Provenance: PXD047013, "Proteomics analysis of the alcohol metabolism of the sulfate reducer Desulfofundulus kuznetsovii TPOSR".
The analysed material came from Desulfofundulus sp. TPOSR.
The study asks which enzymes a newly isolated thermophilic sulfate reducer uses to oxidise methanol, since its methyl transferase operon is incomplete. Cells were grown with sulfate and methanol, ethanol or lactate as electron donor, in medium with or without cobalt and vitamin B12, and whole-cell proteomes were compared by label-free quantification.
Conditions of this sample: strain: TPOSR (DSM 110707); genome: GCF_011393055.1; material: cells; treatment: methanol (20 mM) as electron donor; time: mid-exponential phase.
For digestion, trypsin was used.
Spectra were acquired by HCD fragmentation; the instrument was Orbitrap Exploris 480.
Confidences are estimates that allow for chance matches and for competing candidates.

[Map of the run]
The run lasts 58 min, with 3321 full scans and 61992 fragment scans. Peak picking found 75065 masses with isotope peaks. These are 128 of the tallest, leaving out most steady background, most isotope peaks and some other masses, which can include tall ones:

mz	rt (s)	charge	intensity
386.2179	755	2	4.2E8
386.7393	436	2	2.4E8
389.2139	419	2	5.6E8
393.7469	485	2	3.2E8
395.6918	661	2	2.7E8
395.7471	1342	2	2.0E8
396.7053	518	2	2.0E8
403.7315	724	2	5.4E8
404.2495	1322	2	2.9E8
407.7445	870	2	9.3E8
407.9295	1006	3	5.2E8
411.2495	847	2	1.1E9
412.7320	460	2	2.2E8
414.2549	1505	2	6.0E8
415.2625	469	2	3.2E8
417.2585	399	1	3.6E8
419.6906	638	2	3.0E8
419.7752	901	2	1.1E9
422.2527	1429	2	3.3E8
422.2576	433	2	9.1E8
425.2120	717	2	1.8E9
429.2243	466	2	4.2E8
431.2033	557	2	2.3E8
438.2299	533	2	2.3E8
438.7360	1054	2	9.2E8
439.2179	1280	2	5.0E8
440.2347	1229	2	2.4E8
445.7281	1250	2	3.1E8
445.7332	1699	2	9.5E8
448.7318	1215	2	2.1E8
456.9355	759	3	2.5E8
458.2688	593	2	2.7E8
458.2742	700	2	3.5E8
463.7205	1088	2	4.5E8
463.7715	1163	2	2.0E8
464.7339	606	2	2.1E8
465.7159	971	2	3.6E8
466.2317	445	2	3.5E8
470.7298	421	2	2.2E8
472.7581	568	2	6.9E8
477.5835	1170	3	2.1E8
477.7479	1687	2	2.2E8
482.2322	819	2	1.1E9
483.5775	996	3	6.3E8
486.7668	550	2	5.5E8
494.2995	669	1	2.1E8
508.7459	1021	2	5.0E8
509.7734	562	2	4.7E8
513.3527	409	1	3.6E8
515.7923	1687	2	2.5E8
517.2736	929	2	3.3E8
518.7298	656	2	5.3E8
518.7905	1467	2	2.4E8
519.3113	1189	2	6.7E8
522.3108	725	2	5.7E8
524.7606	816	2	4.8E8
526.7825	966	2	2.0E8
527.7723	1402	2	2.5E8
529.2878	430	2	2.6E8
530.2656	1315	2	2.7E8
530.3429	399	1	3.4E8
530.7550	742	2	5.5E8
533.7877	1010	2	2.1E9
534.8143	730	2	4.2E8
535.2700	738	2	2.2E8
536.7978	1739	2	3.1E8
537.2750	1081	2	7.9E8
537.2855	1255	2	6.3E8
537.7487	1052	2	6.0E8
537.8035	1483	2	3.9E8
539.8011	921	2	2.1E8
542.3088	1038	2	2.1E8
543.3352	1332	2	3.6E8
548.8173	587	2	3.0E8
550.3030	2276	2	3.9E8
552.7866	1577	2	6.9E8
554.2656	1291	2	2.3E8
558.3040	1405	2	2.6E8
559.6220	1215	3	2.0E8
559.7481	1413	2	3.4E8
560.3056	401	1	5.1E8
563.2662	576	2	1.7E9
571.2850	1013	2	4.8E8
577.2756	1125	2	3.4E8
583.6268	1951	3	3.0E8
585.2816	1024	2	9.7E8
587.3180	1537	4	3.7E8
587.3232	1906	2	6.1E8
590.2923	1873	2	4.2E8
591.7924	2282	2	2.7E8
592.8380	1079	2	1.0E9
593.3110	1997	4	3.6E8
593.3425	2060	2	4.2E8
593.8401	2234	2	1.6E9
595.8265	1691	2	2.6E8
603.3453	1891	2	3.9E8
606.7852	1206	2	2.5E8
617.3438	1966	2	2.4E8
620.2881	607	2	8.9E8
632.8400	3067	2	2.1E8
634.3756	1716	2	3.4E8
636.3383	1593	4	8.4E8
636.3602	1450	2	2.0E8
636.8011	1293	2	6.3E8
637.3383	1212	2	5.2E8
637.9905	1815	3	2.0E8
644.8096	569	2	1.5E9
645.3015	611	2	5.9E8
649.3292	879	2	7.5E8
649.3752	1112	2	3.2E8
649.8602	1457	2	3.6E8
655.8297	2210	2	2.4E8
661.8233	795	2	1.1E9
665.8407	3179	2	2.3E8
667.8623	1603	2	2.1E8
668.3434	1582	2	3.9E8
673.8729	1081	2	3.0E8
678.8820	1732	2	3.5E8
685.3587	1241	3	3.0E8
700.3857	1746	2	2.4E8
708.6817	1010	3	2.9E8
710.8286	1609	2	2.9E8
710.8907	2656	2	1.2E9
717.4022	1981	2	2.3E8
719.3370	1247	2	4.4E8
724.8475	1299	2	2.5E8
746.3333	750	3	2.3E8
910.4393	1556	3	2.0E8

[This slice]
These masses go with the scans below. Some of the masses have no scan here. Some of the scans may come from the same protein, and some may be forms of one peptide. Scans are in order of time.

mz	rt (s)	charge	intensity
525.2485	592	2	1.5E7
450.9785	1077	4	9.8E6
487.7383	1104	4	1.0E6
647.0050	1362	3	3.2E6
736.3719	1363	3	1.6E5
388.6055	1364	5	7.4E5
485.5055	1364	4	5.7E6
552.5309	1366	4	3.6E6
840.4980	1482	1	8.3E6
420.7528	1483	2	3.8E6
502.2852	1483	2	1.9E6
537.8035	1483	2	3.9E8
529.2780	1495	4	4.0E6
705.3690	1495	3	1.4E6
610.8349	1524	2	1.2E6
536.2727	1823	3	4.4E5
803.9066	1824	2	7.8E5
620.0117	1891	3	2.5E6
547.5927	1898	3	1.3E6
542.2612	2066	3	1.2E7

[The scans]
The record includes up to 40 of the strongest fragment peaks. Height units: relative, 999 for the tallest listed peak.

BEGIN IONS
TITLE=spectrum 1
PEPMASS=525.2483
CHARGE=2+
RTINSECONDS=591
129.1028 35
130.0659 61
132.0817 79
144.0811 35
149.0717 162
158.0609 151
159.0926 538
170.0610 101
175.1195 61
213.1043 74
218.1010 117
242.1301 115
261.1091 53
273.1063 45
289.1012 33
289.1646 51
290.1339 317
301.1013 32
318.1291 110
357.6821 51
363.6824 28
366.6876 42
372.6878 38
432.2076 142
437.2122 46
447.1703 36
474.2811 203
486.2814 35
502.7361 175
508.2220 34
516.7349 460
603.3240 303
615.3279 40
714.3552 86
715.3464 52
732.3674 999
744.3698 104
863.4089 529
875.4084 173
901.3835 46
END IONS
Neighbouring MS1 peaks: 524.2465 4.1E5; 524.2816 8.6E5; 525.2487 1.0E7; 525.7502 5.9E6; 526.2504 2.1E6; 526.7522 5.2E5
Assignment: WMEEGKNR (very strong)
Annotation: 159.0926 immonium W, 175.1195 y_1, 289.1646 y_2, 290.1339 a_2, 318.1291 b_2, 357.6821 y_6-H2O 2+, 366.6876 y_6 2+, 432.2076 y_7 2+, 447.1703 b_3, 474.2811 y_4, 516.7349 precursor-NH3 2+, 603.3240 y_5, 714.3552 y_6-H2O, 715.3464 y_6-NH3, 732.3674 y_6, 863.4089 y_7

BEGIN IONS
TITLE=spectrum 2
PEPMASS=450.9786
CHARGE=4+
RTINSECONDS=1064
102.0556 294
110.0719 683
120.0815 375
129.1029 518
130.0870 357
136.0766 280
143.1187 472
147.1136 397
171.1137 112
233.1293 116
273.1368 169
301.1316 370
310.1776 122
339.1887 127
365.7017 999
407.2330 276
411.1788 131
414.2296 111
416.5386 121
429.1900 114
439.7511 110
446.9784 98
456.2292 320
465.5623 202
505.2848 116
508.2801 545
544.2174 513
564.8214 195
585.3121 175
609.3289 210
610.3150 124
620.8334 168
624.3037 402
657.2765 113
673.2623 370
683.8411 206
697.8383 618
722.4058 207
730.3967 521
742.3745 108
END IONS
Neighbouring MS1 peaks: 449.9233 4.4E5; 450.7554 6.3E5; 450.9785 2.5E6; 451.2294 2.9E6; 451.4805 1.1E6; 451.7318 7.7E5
Assignment: HYQDELHRPAFPYK (very strong)
Annotation: 102.0556 immonium E, 110.0719 immonium H, 120.0815 immonium F, 129.1029 y_1-H2O, 130.0870 y_1-NH3, 136.0766 immonium Y, 147.1136 y_1, 273.1368 a_2, 301.1316 b_2, 310.1776 y_2, 339.1887 y_8 3+, 407.2330 y_3, 411.1788 b_3-H2O, 416.5386 b_10 3+, 429.1900 b_3, 439.7511 y_7 2+, 465.5623 b_11 3+, 508.2801 y_8 2+, 544.2174 b_4, 564.8214 y_9 2+, 620.8334 y_10-NH3 2+, 624.3037 b_10 2+, 673.2623 b_5, 697.8383 b_11 2+, 742.3745 y_12-NH3 2+

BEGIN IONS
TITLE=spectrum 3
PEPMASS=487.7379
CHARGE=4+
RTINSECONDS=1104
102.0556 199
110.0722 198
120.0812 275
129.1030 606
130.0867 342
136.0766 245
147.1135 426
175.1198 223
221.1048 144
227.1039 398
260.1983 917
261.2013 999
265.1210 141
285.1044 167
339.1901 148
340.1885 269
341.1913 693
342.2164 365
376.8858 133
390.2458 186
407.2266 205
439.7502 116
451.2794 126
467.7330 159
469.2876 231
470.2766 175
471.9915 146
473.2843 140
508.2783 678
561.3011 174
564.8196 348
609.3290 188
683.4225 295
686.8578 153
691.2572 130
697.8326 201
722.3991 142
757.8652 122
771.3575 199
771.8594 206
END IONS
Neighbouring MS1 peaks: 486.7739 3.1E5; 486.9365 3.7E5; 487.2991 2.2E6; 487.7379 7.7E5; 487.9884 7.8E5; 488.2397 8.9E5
Against scan 2, this peptide measures about 147.04 Da heavier. Shared peaks include scan 2's y_1, y_3, y_7 2+, y_8 2+, y_8 3+ and y_9 2+. Shifted by that mass, divided by the ion's charge: that scan's b_4 to 691.2572 (b_5 here), b_10 2+ to 697.8326 (b_11 2+ here), b_11 2+ to 771.3575 (b_12 2+ here).
Assignment: M(ox)HYQDELHRPAFPYK (very strong)
Annotation: 102.0556 immonium E, 110.0722 immonium H, 120.0812 immonium F, 129.1030 y_1-H2O, 130.0867 y_1-NH3, 136.0766 immonium Y, 147.1135 y_1, 221.1048 b_2-CH4SO, 285.1044 b_2, 339.1901 y_8 3+, 376.8858 y_9 3+, 407.2266 y_3, 439.7502 y_7 2+, 508.2783 y_8 2+, 564.8196 y_9 2+, 686.8578 y_11 2+, 691.2572 b_5, 697.8326 b_11 2+, 722.3991 y_6, 771.3575 b_12 2+, 771.8594 b_12 2+ iso1

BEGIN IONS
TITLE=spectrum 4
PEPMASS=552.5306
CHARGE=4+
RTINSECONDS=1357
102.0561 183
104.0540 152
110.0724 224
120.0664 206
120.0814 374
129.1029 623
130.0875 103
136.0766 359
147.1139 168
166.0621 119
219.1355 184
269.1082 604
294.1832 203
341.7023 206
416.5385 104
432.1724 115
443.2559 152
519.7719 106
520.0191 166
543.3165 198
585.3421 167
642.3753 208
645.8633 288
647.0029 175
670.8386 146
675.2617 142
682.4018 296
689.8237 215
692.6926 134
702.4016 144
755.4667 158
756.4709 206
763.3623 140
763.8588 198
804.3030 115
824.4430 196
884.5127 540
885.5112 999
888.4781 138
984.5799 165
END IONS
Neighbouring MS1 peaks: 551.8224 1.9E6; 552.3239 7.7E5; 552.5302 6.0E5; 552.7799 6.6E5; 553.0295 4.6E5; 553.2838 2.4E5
Assignment: MHYQDELHRPAFPYKFK (very strong)
Annotation: 102.0561 immonium E, 104.0540 immonium M, 110.0724 immonium H, 120.0814 immonium F, 129.1029 y_1-H2O, 130.0875 y_1-NH3, 136.0766 immonium Y, 147.1139 y_1, 269.1082 b_2, 294.1832 y_2, 341.7023 y_5 2+, 432.1724 b_3, 519.7719 y_16 4+, 520.0191 y_16 4+ iso1, 585.3421 y_4, 645.8633 y_10 2+, 647.0029 y_15 3+, 675.2617 b_5, 682.4018 y_5, 689.8237 b_11 2+, 692.6926 y_16 3+, 702.4016 y_11 2+, 763.3623 b_12 2+, 763.8588 b_12 2+ iso1, 804.3030 b_6, 824.4430 y_13 2+, 888.4781 y_14 2+

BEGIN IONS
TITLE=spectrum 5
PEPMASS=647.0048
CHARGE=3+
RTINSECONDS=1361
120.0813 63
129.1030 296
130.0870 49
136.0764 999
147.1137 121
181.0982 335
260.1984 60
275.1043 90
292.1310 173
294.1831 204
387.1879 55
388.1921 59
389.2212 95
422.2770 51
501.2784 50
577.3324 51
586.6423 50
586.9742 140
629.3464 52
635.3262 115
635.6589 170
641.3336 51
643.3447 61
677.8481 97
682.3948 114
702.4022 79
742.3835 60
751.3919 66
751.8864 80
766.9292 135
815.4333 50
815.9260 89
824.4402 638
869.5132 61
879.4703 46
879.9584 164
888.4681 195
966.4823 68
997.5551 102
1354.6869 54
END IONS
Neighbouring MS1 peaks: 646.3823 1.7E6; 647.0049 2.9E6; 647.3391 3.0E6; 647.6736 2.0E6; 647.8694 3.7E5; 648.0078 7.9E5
Relative to scan 4, this peptide measures about 268.10 Da lighter. Shared peaks include scan 4's y_1, y_2, y_5, y_11 2+, y_13 2+ and y_14 2+.
Assignment: YQDELHRPAFPYKFK (very strong)
Annotation: 120.0813 immonium F, 129.1030 y_1-H2O, 130.0870 y_1-NH3, 136.0764 immonium Y, 147.1137 y_1, 275.1043 b_2-NH3, 292.1310 b_2, 294.1831 y_2, 389.2212 PYK internal, 422.2770 y_3, 577.3324 y_9 2+, 641.3336 precursor-NH3 3+, 682.3948 y_5, 702.4022 y_11 2+, 766.9292 y_12 2+, 815.4333 y_13-H2O 2+, 815.9260 y_13-NH3 2+, 824.4402 y_13 2+, 879.4703 y_14-H2O 2+, 879.9584 y_14-NH3 2+, 888.4681 y_14 2+, 997.5551 y_8

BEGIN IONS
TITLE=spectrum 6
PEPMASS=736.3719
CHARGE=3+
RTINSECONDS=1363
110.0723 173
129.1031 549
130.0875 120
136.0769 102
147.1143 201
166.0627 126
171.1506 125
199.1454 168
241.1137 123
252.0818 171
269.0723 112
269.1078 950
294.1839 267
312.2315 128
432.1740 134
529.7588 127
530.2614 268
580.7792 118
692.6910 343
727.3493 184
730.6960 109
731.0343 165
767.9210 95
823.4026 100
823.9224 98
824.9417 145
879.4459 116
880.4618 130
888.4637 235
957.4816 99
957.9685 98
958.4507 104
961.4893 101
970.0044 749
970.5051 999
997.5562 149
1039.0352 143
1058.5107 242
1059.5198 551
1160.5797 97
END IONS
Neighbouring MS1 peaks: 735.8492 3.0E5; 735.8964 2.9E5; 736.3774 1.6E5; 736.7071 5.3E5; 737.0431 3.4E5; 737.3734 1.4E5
Same neutral mass as scan 4, in a different charge state and at about the same time. Shared peaks include scan 4's b_2, b_3, y_1, y_2, y_14 2+ and y_16 3+.
Assignment: MHYQDELHRPAFPYKFK (strong)
Annotation: 110.0723 immonium H, 129.1031 y_1-H2O, 130.0875 y_1-NH3, 136.0769 immonium Y, 147.1143 y_1, 241.1137 a_2, 269.1078 b_2, 294.1839 y_2, 432.1740 b_3, 692.6910 y_16 3+, 730.6960 precursor-NH3 3+, 731.0343 precursor-NH3 3+ iso1, 888.4637 y_14 2+, 957.4816 b_15 2+, 961.4893 y_15-NH3 2+, 970.0044 y_15 2+, 970.5051 y_15 2+ iso1, 997.5562 y_8

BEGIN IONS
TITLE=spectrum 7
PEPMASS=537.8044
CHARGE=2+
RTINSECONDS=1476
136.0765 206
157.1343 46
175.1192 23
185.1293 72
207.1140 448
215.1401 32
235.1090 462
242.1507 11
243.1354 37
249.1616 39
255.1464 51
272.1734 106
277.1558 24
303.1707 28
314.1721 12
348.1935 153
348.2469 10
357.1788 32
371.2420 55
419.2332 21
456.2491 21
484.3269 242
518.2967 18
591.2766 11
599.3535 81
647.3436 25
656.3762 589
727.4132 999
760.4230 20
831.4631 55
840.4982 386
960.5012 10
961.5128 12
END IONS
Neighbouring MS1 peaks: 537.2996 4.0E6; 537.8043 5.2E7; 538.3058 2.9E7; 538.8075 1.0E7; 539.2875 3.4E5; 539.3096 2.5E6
Assignment: AYIAGDIVPR (very strong)
Annotation: 136.0765 immonium Y, 157.1343 IA-CO internal, 175.1192 y_1, 185.1293 IA internal, 207.1140 a_2, 235.1090 b_2, 242.1507 IAG internal, 249.1616 YI-CO internal, 255.1464 y_2-NH3, 272.1734 y_2, 277.1558 YI internal, 348.1935 b_3, 357.1788 IAGD internal, 371.2420 y_3, 419.2332 b_4, 484.3269 y_4, 591.2766 b_6, 599.3535 y_5, 656.3762 y_6, 727.4132 y_7, 840.4982 y_8

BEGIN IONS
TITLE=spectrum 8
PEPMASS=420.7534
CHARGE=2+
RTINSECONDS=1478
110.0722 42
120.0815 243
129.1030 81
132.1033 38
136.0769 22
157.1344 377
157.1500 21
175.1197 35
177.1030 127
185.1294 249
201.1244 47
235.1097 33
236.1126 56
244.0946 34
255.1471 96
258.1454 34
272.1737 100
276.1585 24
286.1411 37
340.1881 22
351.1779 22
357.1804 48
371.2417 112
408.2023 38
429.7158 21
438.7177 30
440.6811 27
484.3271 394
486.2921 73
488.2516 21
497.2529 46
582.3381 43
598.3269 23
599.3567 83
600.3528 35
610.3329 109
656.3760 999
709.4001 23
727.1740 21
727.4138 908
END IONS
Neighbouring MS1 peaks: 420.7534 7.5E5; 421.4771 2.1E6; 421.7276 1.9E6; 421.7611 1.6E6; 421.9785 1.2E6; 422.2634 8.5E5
Relative to scan 7, the neutral mass is about 234.10 Da lighter. The two peak together, so the shorter may have broken off the longer in the ion source. The peaks in common include scan 7's y_1, y_2, y_3, y_4, y_5, y_6 and y_7. Moved by the same mass: scan 7's b_4 to 185.1294 (b_2 here), b_6 to 357.1804 (b_4 here).
Assignment: IAGDIVPR (very strong)
Annotation: 157.1344 a_2, 175.1197 y_1, 185.1294 b_2, 244.0946 AGD internal, 255.1471 y_2-NH3, 272.1737 y_2, 286.1411 GDI internal, 357.1804 b_4, 371.2417 y_3, 484.3271 y_4, 599.3567 y_5, 656.3760 y_6, 709.4001 y_7-H2O, 727.4138 y_7

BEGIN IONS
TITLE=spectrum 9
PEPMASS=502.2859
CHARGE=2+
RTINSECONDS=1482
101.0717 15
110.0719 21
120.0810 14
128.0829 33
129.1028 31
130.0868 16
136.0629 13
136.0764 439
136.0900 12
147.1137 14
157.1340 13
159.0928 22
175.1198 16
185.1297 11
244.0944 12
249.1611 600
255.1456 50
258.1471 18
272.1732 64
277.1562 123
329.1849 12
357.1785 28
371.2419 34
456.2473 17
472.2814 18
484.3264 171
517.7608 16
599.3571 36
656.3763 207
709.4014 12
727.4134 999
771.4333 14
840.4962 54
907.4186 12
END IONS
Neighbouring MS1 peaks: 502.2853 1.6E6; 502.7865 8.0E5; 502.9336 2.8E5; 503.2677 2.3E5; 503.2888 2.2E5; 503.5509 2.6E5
Relative to scan 7, this peptide measures about 71.04 Da lighter. The two peak together, so the shorter may have broken off the longer in the ion source. Shared peaks include that scan's y_1, y_2, y_3, y_4, y_5, y_6, y_7 and y_8. Moved by the same mass: that scan's b_3 to 277.1562 (b_2 here).
Assignment: YIAGDIVPR (very strong)
Annotation: 136.0764 immonium Y, 157.1340 IA-CO internal, 175.1198 y_1, 185.1297 IA internal, 244.0944 AGD internal, 249.1611 a_2, 255.1456 y_2-NH3, 272.1732 y_2, 277.1562 b_2, 357.1785 IAGD internal, 371.2419 y_3, 484.3264 y_4, 599.3571 y_5, 656.3763 y_6, 709.4014 y_7-H2O, 727.4134 y_7, 840.4962 y_8

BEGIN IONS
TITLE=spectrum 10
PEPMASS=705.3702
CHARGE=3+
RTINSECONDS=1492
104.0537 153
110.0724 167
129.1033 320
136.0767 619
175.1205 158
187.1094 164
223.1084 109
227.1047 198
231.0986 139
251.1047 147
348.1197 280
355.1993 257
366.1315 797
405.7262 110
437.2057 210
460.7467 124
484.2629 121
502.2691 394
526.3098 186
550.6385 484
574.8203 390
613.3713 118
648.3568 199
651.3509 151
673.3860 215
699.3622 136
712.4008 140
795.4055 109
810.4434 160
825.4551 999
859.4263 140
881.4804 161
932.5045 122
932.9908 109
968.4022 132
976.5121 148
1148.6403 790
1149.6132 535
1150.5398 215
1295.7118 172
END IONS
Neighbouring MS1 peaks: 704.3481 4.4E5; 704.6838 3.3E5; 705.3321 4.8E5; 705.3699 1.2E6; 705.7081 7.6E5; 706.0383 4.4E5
Assignment: YSDVPEKFPGIAHFHTIR (very strong)
Annotation: 110.0724 immonium H, 136.0767 immonium Y, 175.1205 y_1, 223.1084 a_2, 227.1047 PE internal, 251.1047 b_2, 348.1197 b_3-H2O, 355.1993 PEK internal, 366.1315 b_3, 405.7262 y_6 2+, 502.2691 PEKF internal, 526.3098 y_4, 574.8203 y_10 2+, 648.3568 y_11 2+, 673.3860 y_5, 699.3622 precursor-H2O 3+, 712.4008 y_12 2+, 810.4434 y_6, 825.4551 y_14 2+, 881.4804 y_7, 932.5045 y_16 2+, 1148.6403 y_10, 1295.7118 y_11

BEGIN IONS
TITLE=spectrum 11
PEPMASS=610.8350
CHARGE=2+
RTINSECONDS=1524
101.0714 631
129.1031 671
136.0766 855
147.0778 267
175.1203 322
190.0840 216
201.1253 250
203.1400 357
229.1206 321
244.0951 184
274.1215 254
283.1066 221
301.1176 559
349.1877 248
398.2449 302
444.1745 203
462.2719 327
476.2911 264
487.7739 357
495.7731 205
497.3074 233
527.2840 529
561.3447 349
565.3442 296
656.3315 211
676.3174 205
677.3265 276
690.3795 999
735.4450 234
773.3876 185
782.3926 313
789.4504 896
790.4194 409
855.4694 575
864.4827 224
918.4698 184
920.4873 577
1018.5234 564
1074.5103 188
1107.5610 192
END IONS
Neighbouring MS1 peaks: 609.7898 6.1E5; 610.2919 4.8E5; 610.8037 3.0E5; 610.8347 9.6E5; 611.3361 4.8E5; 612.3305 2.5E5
Assignment: IDQEAVKAYIA (very strong)
Annotation: 101.0714 immonium Q, 136.0766 immonium Y, 201.1253 a_2, 203.1400 y_2, 229.1206 b_2, 444.1745 DQEA internal, 462.2719 VKAY internal, 476.2911 KAYI internal, 487.7739 y_9-H2O 2+, 565.3442 y_5, 656.3315 b_6, 735.4450 y_7, 855.4694 b_8, 864.4827 y_8, 1018.5234 b_9, 1107.5610 y_10

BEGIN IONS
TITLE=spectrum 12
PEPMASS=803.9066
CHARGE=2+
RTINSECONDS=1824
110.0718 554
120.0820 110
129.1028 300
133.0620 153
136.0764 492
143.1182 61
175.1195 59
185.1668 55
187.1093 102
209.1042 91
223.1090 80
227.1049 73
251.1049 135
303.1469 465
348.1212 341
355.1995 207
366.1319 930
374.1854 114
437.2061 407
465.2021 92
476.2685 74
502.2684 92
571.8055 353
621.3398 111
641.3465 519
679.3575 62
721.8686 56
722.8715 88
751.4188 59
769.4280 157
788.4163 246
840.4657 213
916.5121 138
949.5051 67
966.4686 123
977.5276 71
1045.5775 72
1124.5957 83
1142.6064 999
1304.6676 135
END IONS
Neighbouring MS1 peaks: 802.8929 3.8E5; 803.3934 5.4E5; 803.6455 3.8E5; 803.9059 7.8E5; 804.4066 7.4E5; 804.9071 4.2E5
Relative to scan 10, the neutral mass is about 507.29 Da lighter. The peaks in common include that scan's b_2 and b_3. Shifted by that mass, divided by the ion's charge: scan 10's y_6 to 303.1469 (y_2 here), y_7 to 374.1854 (y_3 here), y_10 to 641.3465 (y_6 here), y_11 to 788.4163 (y_7 here), y_14 2+ to 571.8055 (y_10 2+ here).
Assignment: YSDVPEKFPGIAHF (very strong)
Annotation: 110.0718 immonium H, 120.0820 immonium F, 136.0764 immonium Y, 209.1042 AH internal, 223.1090 a_2, 227.1049 PE internal, 251.1049 b_2, 303.1469 y_2, 348.1212 b_3-H2O, 355.1995 PEK internal, 366.1319 b_3, 374.1854 y_3, 437.2061 a_4, 465.2021 b_4, 476.2685 PGIAH internal, 502.2684 PEKF internal, 571.8055 y_10 2+, 621.3398 y_11 2+, 641.3465 y_6, 788.4163 y_7, 916.5121 y_8, 966.4686 b_8, 1124.5957 y_10-H2O, 1142.6064 y_10, 1304.6676 b_12

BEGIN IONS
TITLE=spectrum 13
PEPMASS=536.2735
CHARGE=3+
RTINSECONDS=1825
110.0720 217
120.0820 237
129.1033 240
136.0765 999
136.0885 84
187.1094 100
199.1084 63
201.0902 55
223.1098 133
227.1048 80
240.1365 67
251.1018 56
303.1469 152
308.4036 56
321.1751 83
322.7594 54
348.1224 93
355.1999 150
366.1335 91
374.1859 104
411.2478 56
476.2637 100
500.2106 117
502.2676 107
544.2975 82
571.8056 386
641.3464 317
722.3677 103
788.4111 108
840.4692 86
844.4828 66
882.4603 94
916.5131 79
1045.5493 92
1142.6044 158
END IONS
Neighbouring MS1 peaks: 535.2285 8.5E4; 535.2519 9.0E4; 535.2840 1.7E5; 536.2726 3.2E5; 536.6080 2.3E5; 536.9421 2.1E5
The same neutral mass as scan 12, at another charge and at about the same time. The peaks in common include that scan's b_3, y_2, y_3, y_6, y_7, y_8, y_10 and y_10 2+.
Assignment: YSDVPEKFPGIAHF (very strong)
Annotation: 110.0720 immonium H, 120.0820 immonium F, 136.0765 immonium Y, 199.1084 PE-CO internal, 223.1098 a_2, 227.1048 PE internal, 251.1018 b_2, 303.1469 y_2, 321.1751 y_6 2+, 348.1224 b_3-H2O, 355.1999 PEK internal, 366.1335 b_3, 374.1859 y_3, 476.2637 PGIAH internal, 502.2676 PEKF internal, 544.2975 y_5, 571.8056 y_10 2+, 641.3464 y_6, 722.3677 y_13 2+, 788.4111 y_7, 916.5131 y_8, 1045.5493 y_9, 1142.6044 y_10

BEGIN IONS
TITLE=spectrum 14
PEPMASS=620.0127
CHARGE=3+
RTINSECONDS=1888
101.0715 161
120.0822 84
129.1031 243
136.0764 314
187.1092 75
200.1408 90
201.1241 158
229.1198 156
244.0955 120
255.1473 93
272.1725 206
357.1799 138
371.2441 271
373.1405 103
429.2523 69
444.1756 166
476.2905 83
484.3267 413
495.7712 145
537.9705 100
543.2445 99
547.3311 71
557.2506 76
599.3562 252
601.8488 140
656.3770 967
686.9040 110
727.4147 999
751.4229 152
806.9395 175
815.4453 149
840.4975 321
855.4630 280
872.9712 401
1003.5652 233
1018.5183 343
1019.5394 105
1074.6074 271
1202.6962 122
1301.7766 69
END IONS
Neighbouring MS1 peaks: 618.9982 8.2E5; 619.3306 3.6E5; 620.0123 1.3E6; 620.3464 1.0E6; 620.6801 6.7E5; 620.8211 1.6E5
Against scan 11, this peptide measures about 637.36 Da heavier. Recurring here: scan 11's b_2, b_8 and b_9. Moved by the same mass: that scan's y_2 to 840.4975 (y_8 here), y_5 to 1202.6962 (y_11 here).
Assignment: IDQEAVKAYIAGDIVPR (very strong)
Annotation: 101.0715 immonium Q, 136.0764 immonium Y, 200.1408 KA internal, 201.1241 a_2, 229.1198 b_2, 244.0955 DQ internal, 255.1473 y_2-NH3, 272.1725 y_2, 357.1799 b_3, 371.2441 y_3, 373.1405 DQE internal, 444.1756 DQEA internal, 476.2905 KAYI internal, 484.3267 y_4, 599.3562 y_5, 601.8488 y_11 2+, 656.3770 y_6, 686.9040 y_13 2+, 727.4147 y_7, 751.4229 y_14 2+, 806.9395 y_15-NH3 2+, 815.4453 y_15 2+, 840.4975 y_8, 855.4630 b_8, 872.9712 y_16 2+, 1003.5652 y_9, 1018.5183 b_9, 1074.6074 y_10, 1202.6962 y_11, 1301.7766 y_12

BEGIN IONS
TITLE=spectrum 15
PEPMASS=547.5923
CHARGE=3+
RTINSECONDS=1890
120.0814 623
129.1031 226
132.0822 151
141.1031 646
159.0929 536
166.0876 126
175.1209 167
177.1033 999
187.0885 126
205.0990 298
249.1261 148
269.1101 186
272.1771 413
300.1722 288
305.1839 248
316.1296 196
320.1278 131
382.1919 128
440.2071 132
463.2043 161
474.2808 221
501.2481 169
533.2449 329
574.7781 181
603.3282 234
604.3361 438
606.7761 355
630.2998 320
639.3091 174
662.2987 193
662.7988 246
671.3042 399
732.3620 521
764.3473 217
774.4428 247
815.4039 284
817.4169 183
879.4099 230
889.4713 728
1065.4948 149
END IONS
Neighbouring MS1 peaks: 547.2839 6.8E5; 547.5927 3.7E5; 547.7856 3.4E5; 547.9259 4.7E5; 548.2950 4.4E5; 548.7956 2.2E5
Relative to scan 1, this peptide measures about 591.27 Da heavier. Recurring here: that scan's y_1, y_4, y_5 and y_6.
Assignment: IWEFWM(ox)EEGKNR (very strong)
Annotation: 120.0814 immonium F, 159.0929 immonium W, 175.1209 y_1, 272.1771 a_2, 300.1722 b_2, 316.1296 WE internal, 440.2071 y_7 2+, 463.2043 WEF internal, 474.2808 y_4, 501.2481 y_8-CH4SO 2+, 533.2449 y_8 2+, 603.3282 y_5, 606.7761 y_9 2+, 639.3091 y_10-CH4SO 2+, 662.2987 y_10-H2O 2+, 662.7988 y_10-NH3 2+, 671.3042 y_10 2+, 732.3620 y_6, 764.3473 y_11 2+, 815.4039 y_7-CH4SO, 879.4099 y_7, 1065.4948 y_8

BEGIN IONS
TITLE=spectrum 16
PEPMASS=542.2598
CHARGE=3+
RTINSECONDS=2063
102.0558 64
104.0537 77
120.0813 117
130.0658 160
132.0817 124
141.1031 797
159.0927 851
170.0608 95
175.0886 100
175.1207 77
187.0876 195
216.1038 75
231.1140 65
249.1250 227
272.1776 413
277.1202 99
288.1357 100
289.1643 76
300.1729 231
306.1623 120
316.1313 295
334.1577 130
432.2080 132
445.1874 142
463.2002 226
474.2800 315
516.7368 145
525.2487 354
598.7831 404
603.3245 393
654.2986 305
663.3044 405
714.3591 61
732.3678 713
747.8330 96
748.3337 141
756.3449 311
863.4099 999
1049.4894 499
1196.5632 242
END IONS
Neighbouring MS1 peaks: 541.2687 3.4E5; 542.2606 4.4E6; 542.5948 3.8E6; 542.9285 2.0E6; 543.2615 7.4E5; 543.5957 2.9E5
Relative to scan 15, this peptide measures about 16.00 Da lighter. Shared peaks include scan 15's b_2, y_1, y_4, y_5 and y_6. Moved by the same mass, divided by the ion's charge: scan 15's y_7 to 863.4099, y_7 2+ to 432.2080, y_8 to 1049.4894, y_8 2+ to 525.2487, y_9 2+ to 598.7831.
Assignment: IWEFWMEEGKNR (very strong)
Annotation: 102.0558 immonium E, 104.0537 immonium M, 120.0813 immonium F, 159.0927 immonium W, 175.1207 y_1, 249.1250 EF-CO internal, 272.1776 a_2, 277.1202 EF internal, 288.1357 WE-CO internal, 289.1643 y_2, 300.1729 b_2, 306.1623 FW-CO internal, 316.1313 WE internal, 334.1577 FW internal, 432.2080 y_7 2+, 445.1874 WEF-H2O internal, 463.2002 WEF internal, 474.2800 y_4, 516.7368 y_8-NH3 2+, 525.2487 y_8 2+, 598.7831 y_9 2+, 603.3245 y_5, 654.2986 y_10-H2O 2+, 663.3044 y_10 2+, 714.3591 y_6-H2O, 732.3678 y_6, 747.8330 y_11-NH3 2+, 748.3337 y_11-NH3 2+ iso1, 756.3449 y_11 2+, 863.4099 y_7, 1049.4894 y_8, 1196.5632 y_9

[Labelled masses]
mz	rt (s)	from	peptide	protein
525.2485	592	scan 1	WMEEGKNR	Dissimilatory sulfite reductase alpha subunit (A0A1M6D9M2)
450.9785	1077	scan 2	HYQDELHRPAFPYK	Dissimilatory sulfite reductase alpha subunit (A0A1M6D9M2)
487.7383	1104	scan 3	M(ox)HYQDELHRPAFPYK	Dissimilatory sulfite reductase alpha subunit (A0A1M6D9M2)
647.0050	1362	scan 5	YQDELHRPAFPYKFK	Dissimilatory sulfite reductase alpha subunit (A0A1M6D9M2)
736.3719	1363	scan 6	MHYQDELHRPAFPYKFK	Dissimilatory sulfite reductase alpha subunit (A0A1M6D9M2)
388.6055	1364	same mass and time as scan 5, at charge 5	YQDELHRPAFPYKFK	Dissimilatory sulfite reductase alpha subunit (A0A1M6D9M2)
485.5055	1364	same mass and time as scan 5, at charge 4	YQDELHRPAFPYKFK	Dissimilatory sulfite reductase alpha subunit (A0A1M6D9M2)
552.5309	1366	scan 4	MHYQDELHRPAFPYKFK	Dissimilatory sulfite reductase alpha subunit (A0A1M6D9M2)
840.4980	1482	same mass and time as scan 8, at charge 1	IAGDIVPR	Dissimilatory sulfite reductase alpha subunit (A0A1M6D9M2)
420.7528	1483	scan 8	IAGDIVPR	Dissimilatory sulfite reductase alpha subunit (A0A1M6D9M2)
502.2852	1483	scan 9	YIAGDIVPR	Dissimilatory sulfite reductase alpha subunit (A0A1M6D9M2)
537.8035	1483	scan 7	AYIAGDIVPR	Dissimilatory sulfite reductase alpha subunit (A0A1M6D9M2)
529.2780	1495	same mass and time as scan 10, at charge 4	YSDVPEKFPGIAHFHTIR	Dissimilatory sulfite reductase alpha subunit (A0A1M6D9M2)
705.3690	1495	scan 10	YSDVPEKFPGIAHFHTIR	Dissimilatory sulfite reductase alpha subunit (A0A1M6D9M2)
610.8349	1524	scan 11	IDQEAVKAYIA	Dissimilatory sulfite reductase alpha subunit (A0A1M6D9M2)
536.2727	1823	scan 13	YSDVPEKFPGIAHF	Dissimilatory sulfite reductase alpha subunit (A0A1M6D9M2)
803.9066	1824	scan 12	YSDVPEKFPGIAHF	Dissimilatory sulfite reductase alpha subunit (A0A1M6D9M2)
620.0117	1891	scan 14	IDQEAVKAYIAGDIVPR	Dissimilatory sulfite reductase alpha subunit (A0A1M6D9M2)
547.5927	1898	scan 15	IWEFWM(ox)EEGKNR	Dissimilatory sulfite reductase alpha subunit (A0A1M6D9M2)
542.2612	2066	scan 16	IWEFWMEEGKNR	Dissimilatory sulfite reductase alpha subunit (A0A1M6D9M2)

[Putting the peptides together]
- Scans 1, 2, 3, 4, 5, 6, 7, 8, 9, 10, 11, 12, 13, 14, 15 and 16: 13 peptides of Dissimilatory sulfite reductase alpha subunit (SAMN02745219_00872, A0A1M6D9M2, Desulfofundulus thermosubterraneus). These scans cover residues 118-135, 233-249, 280-296 and 399-410 of its 471 residues.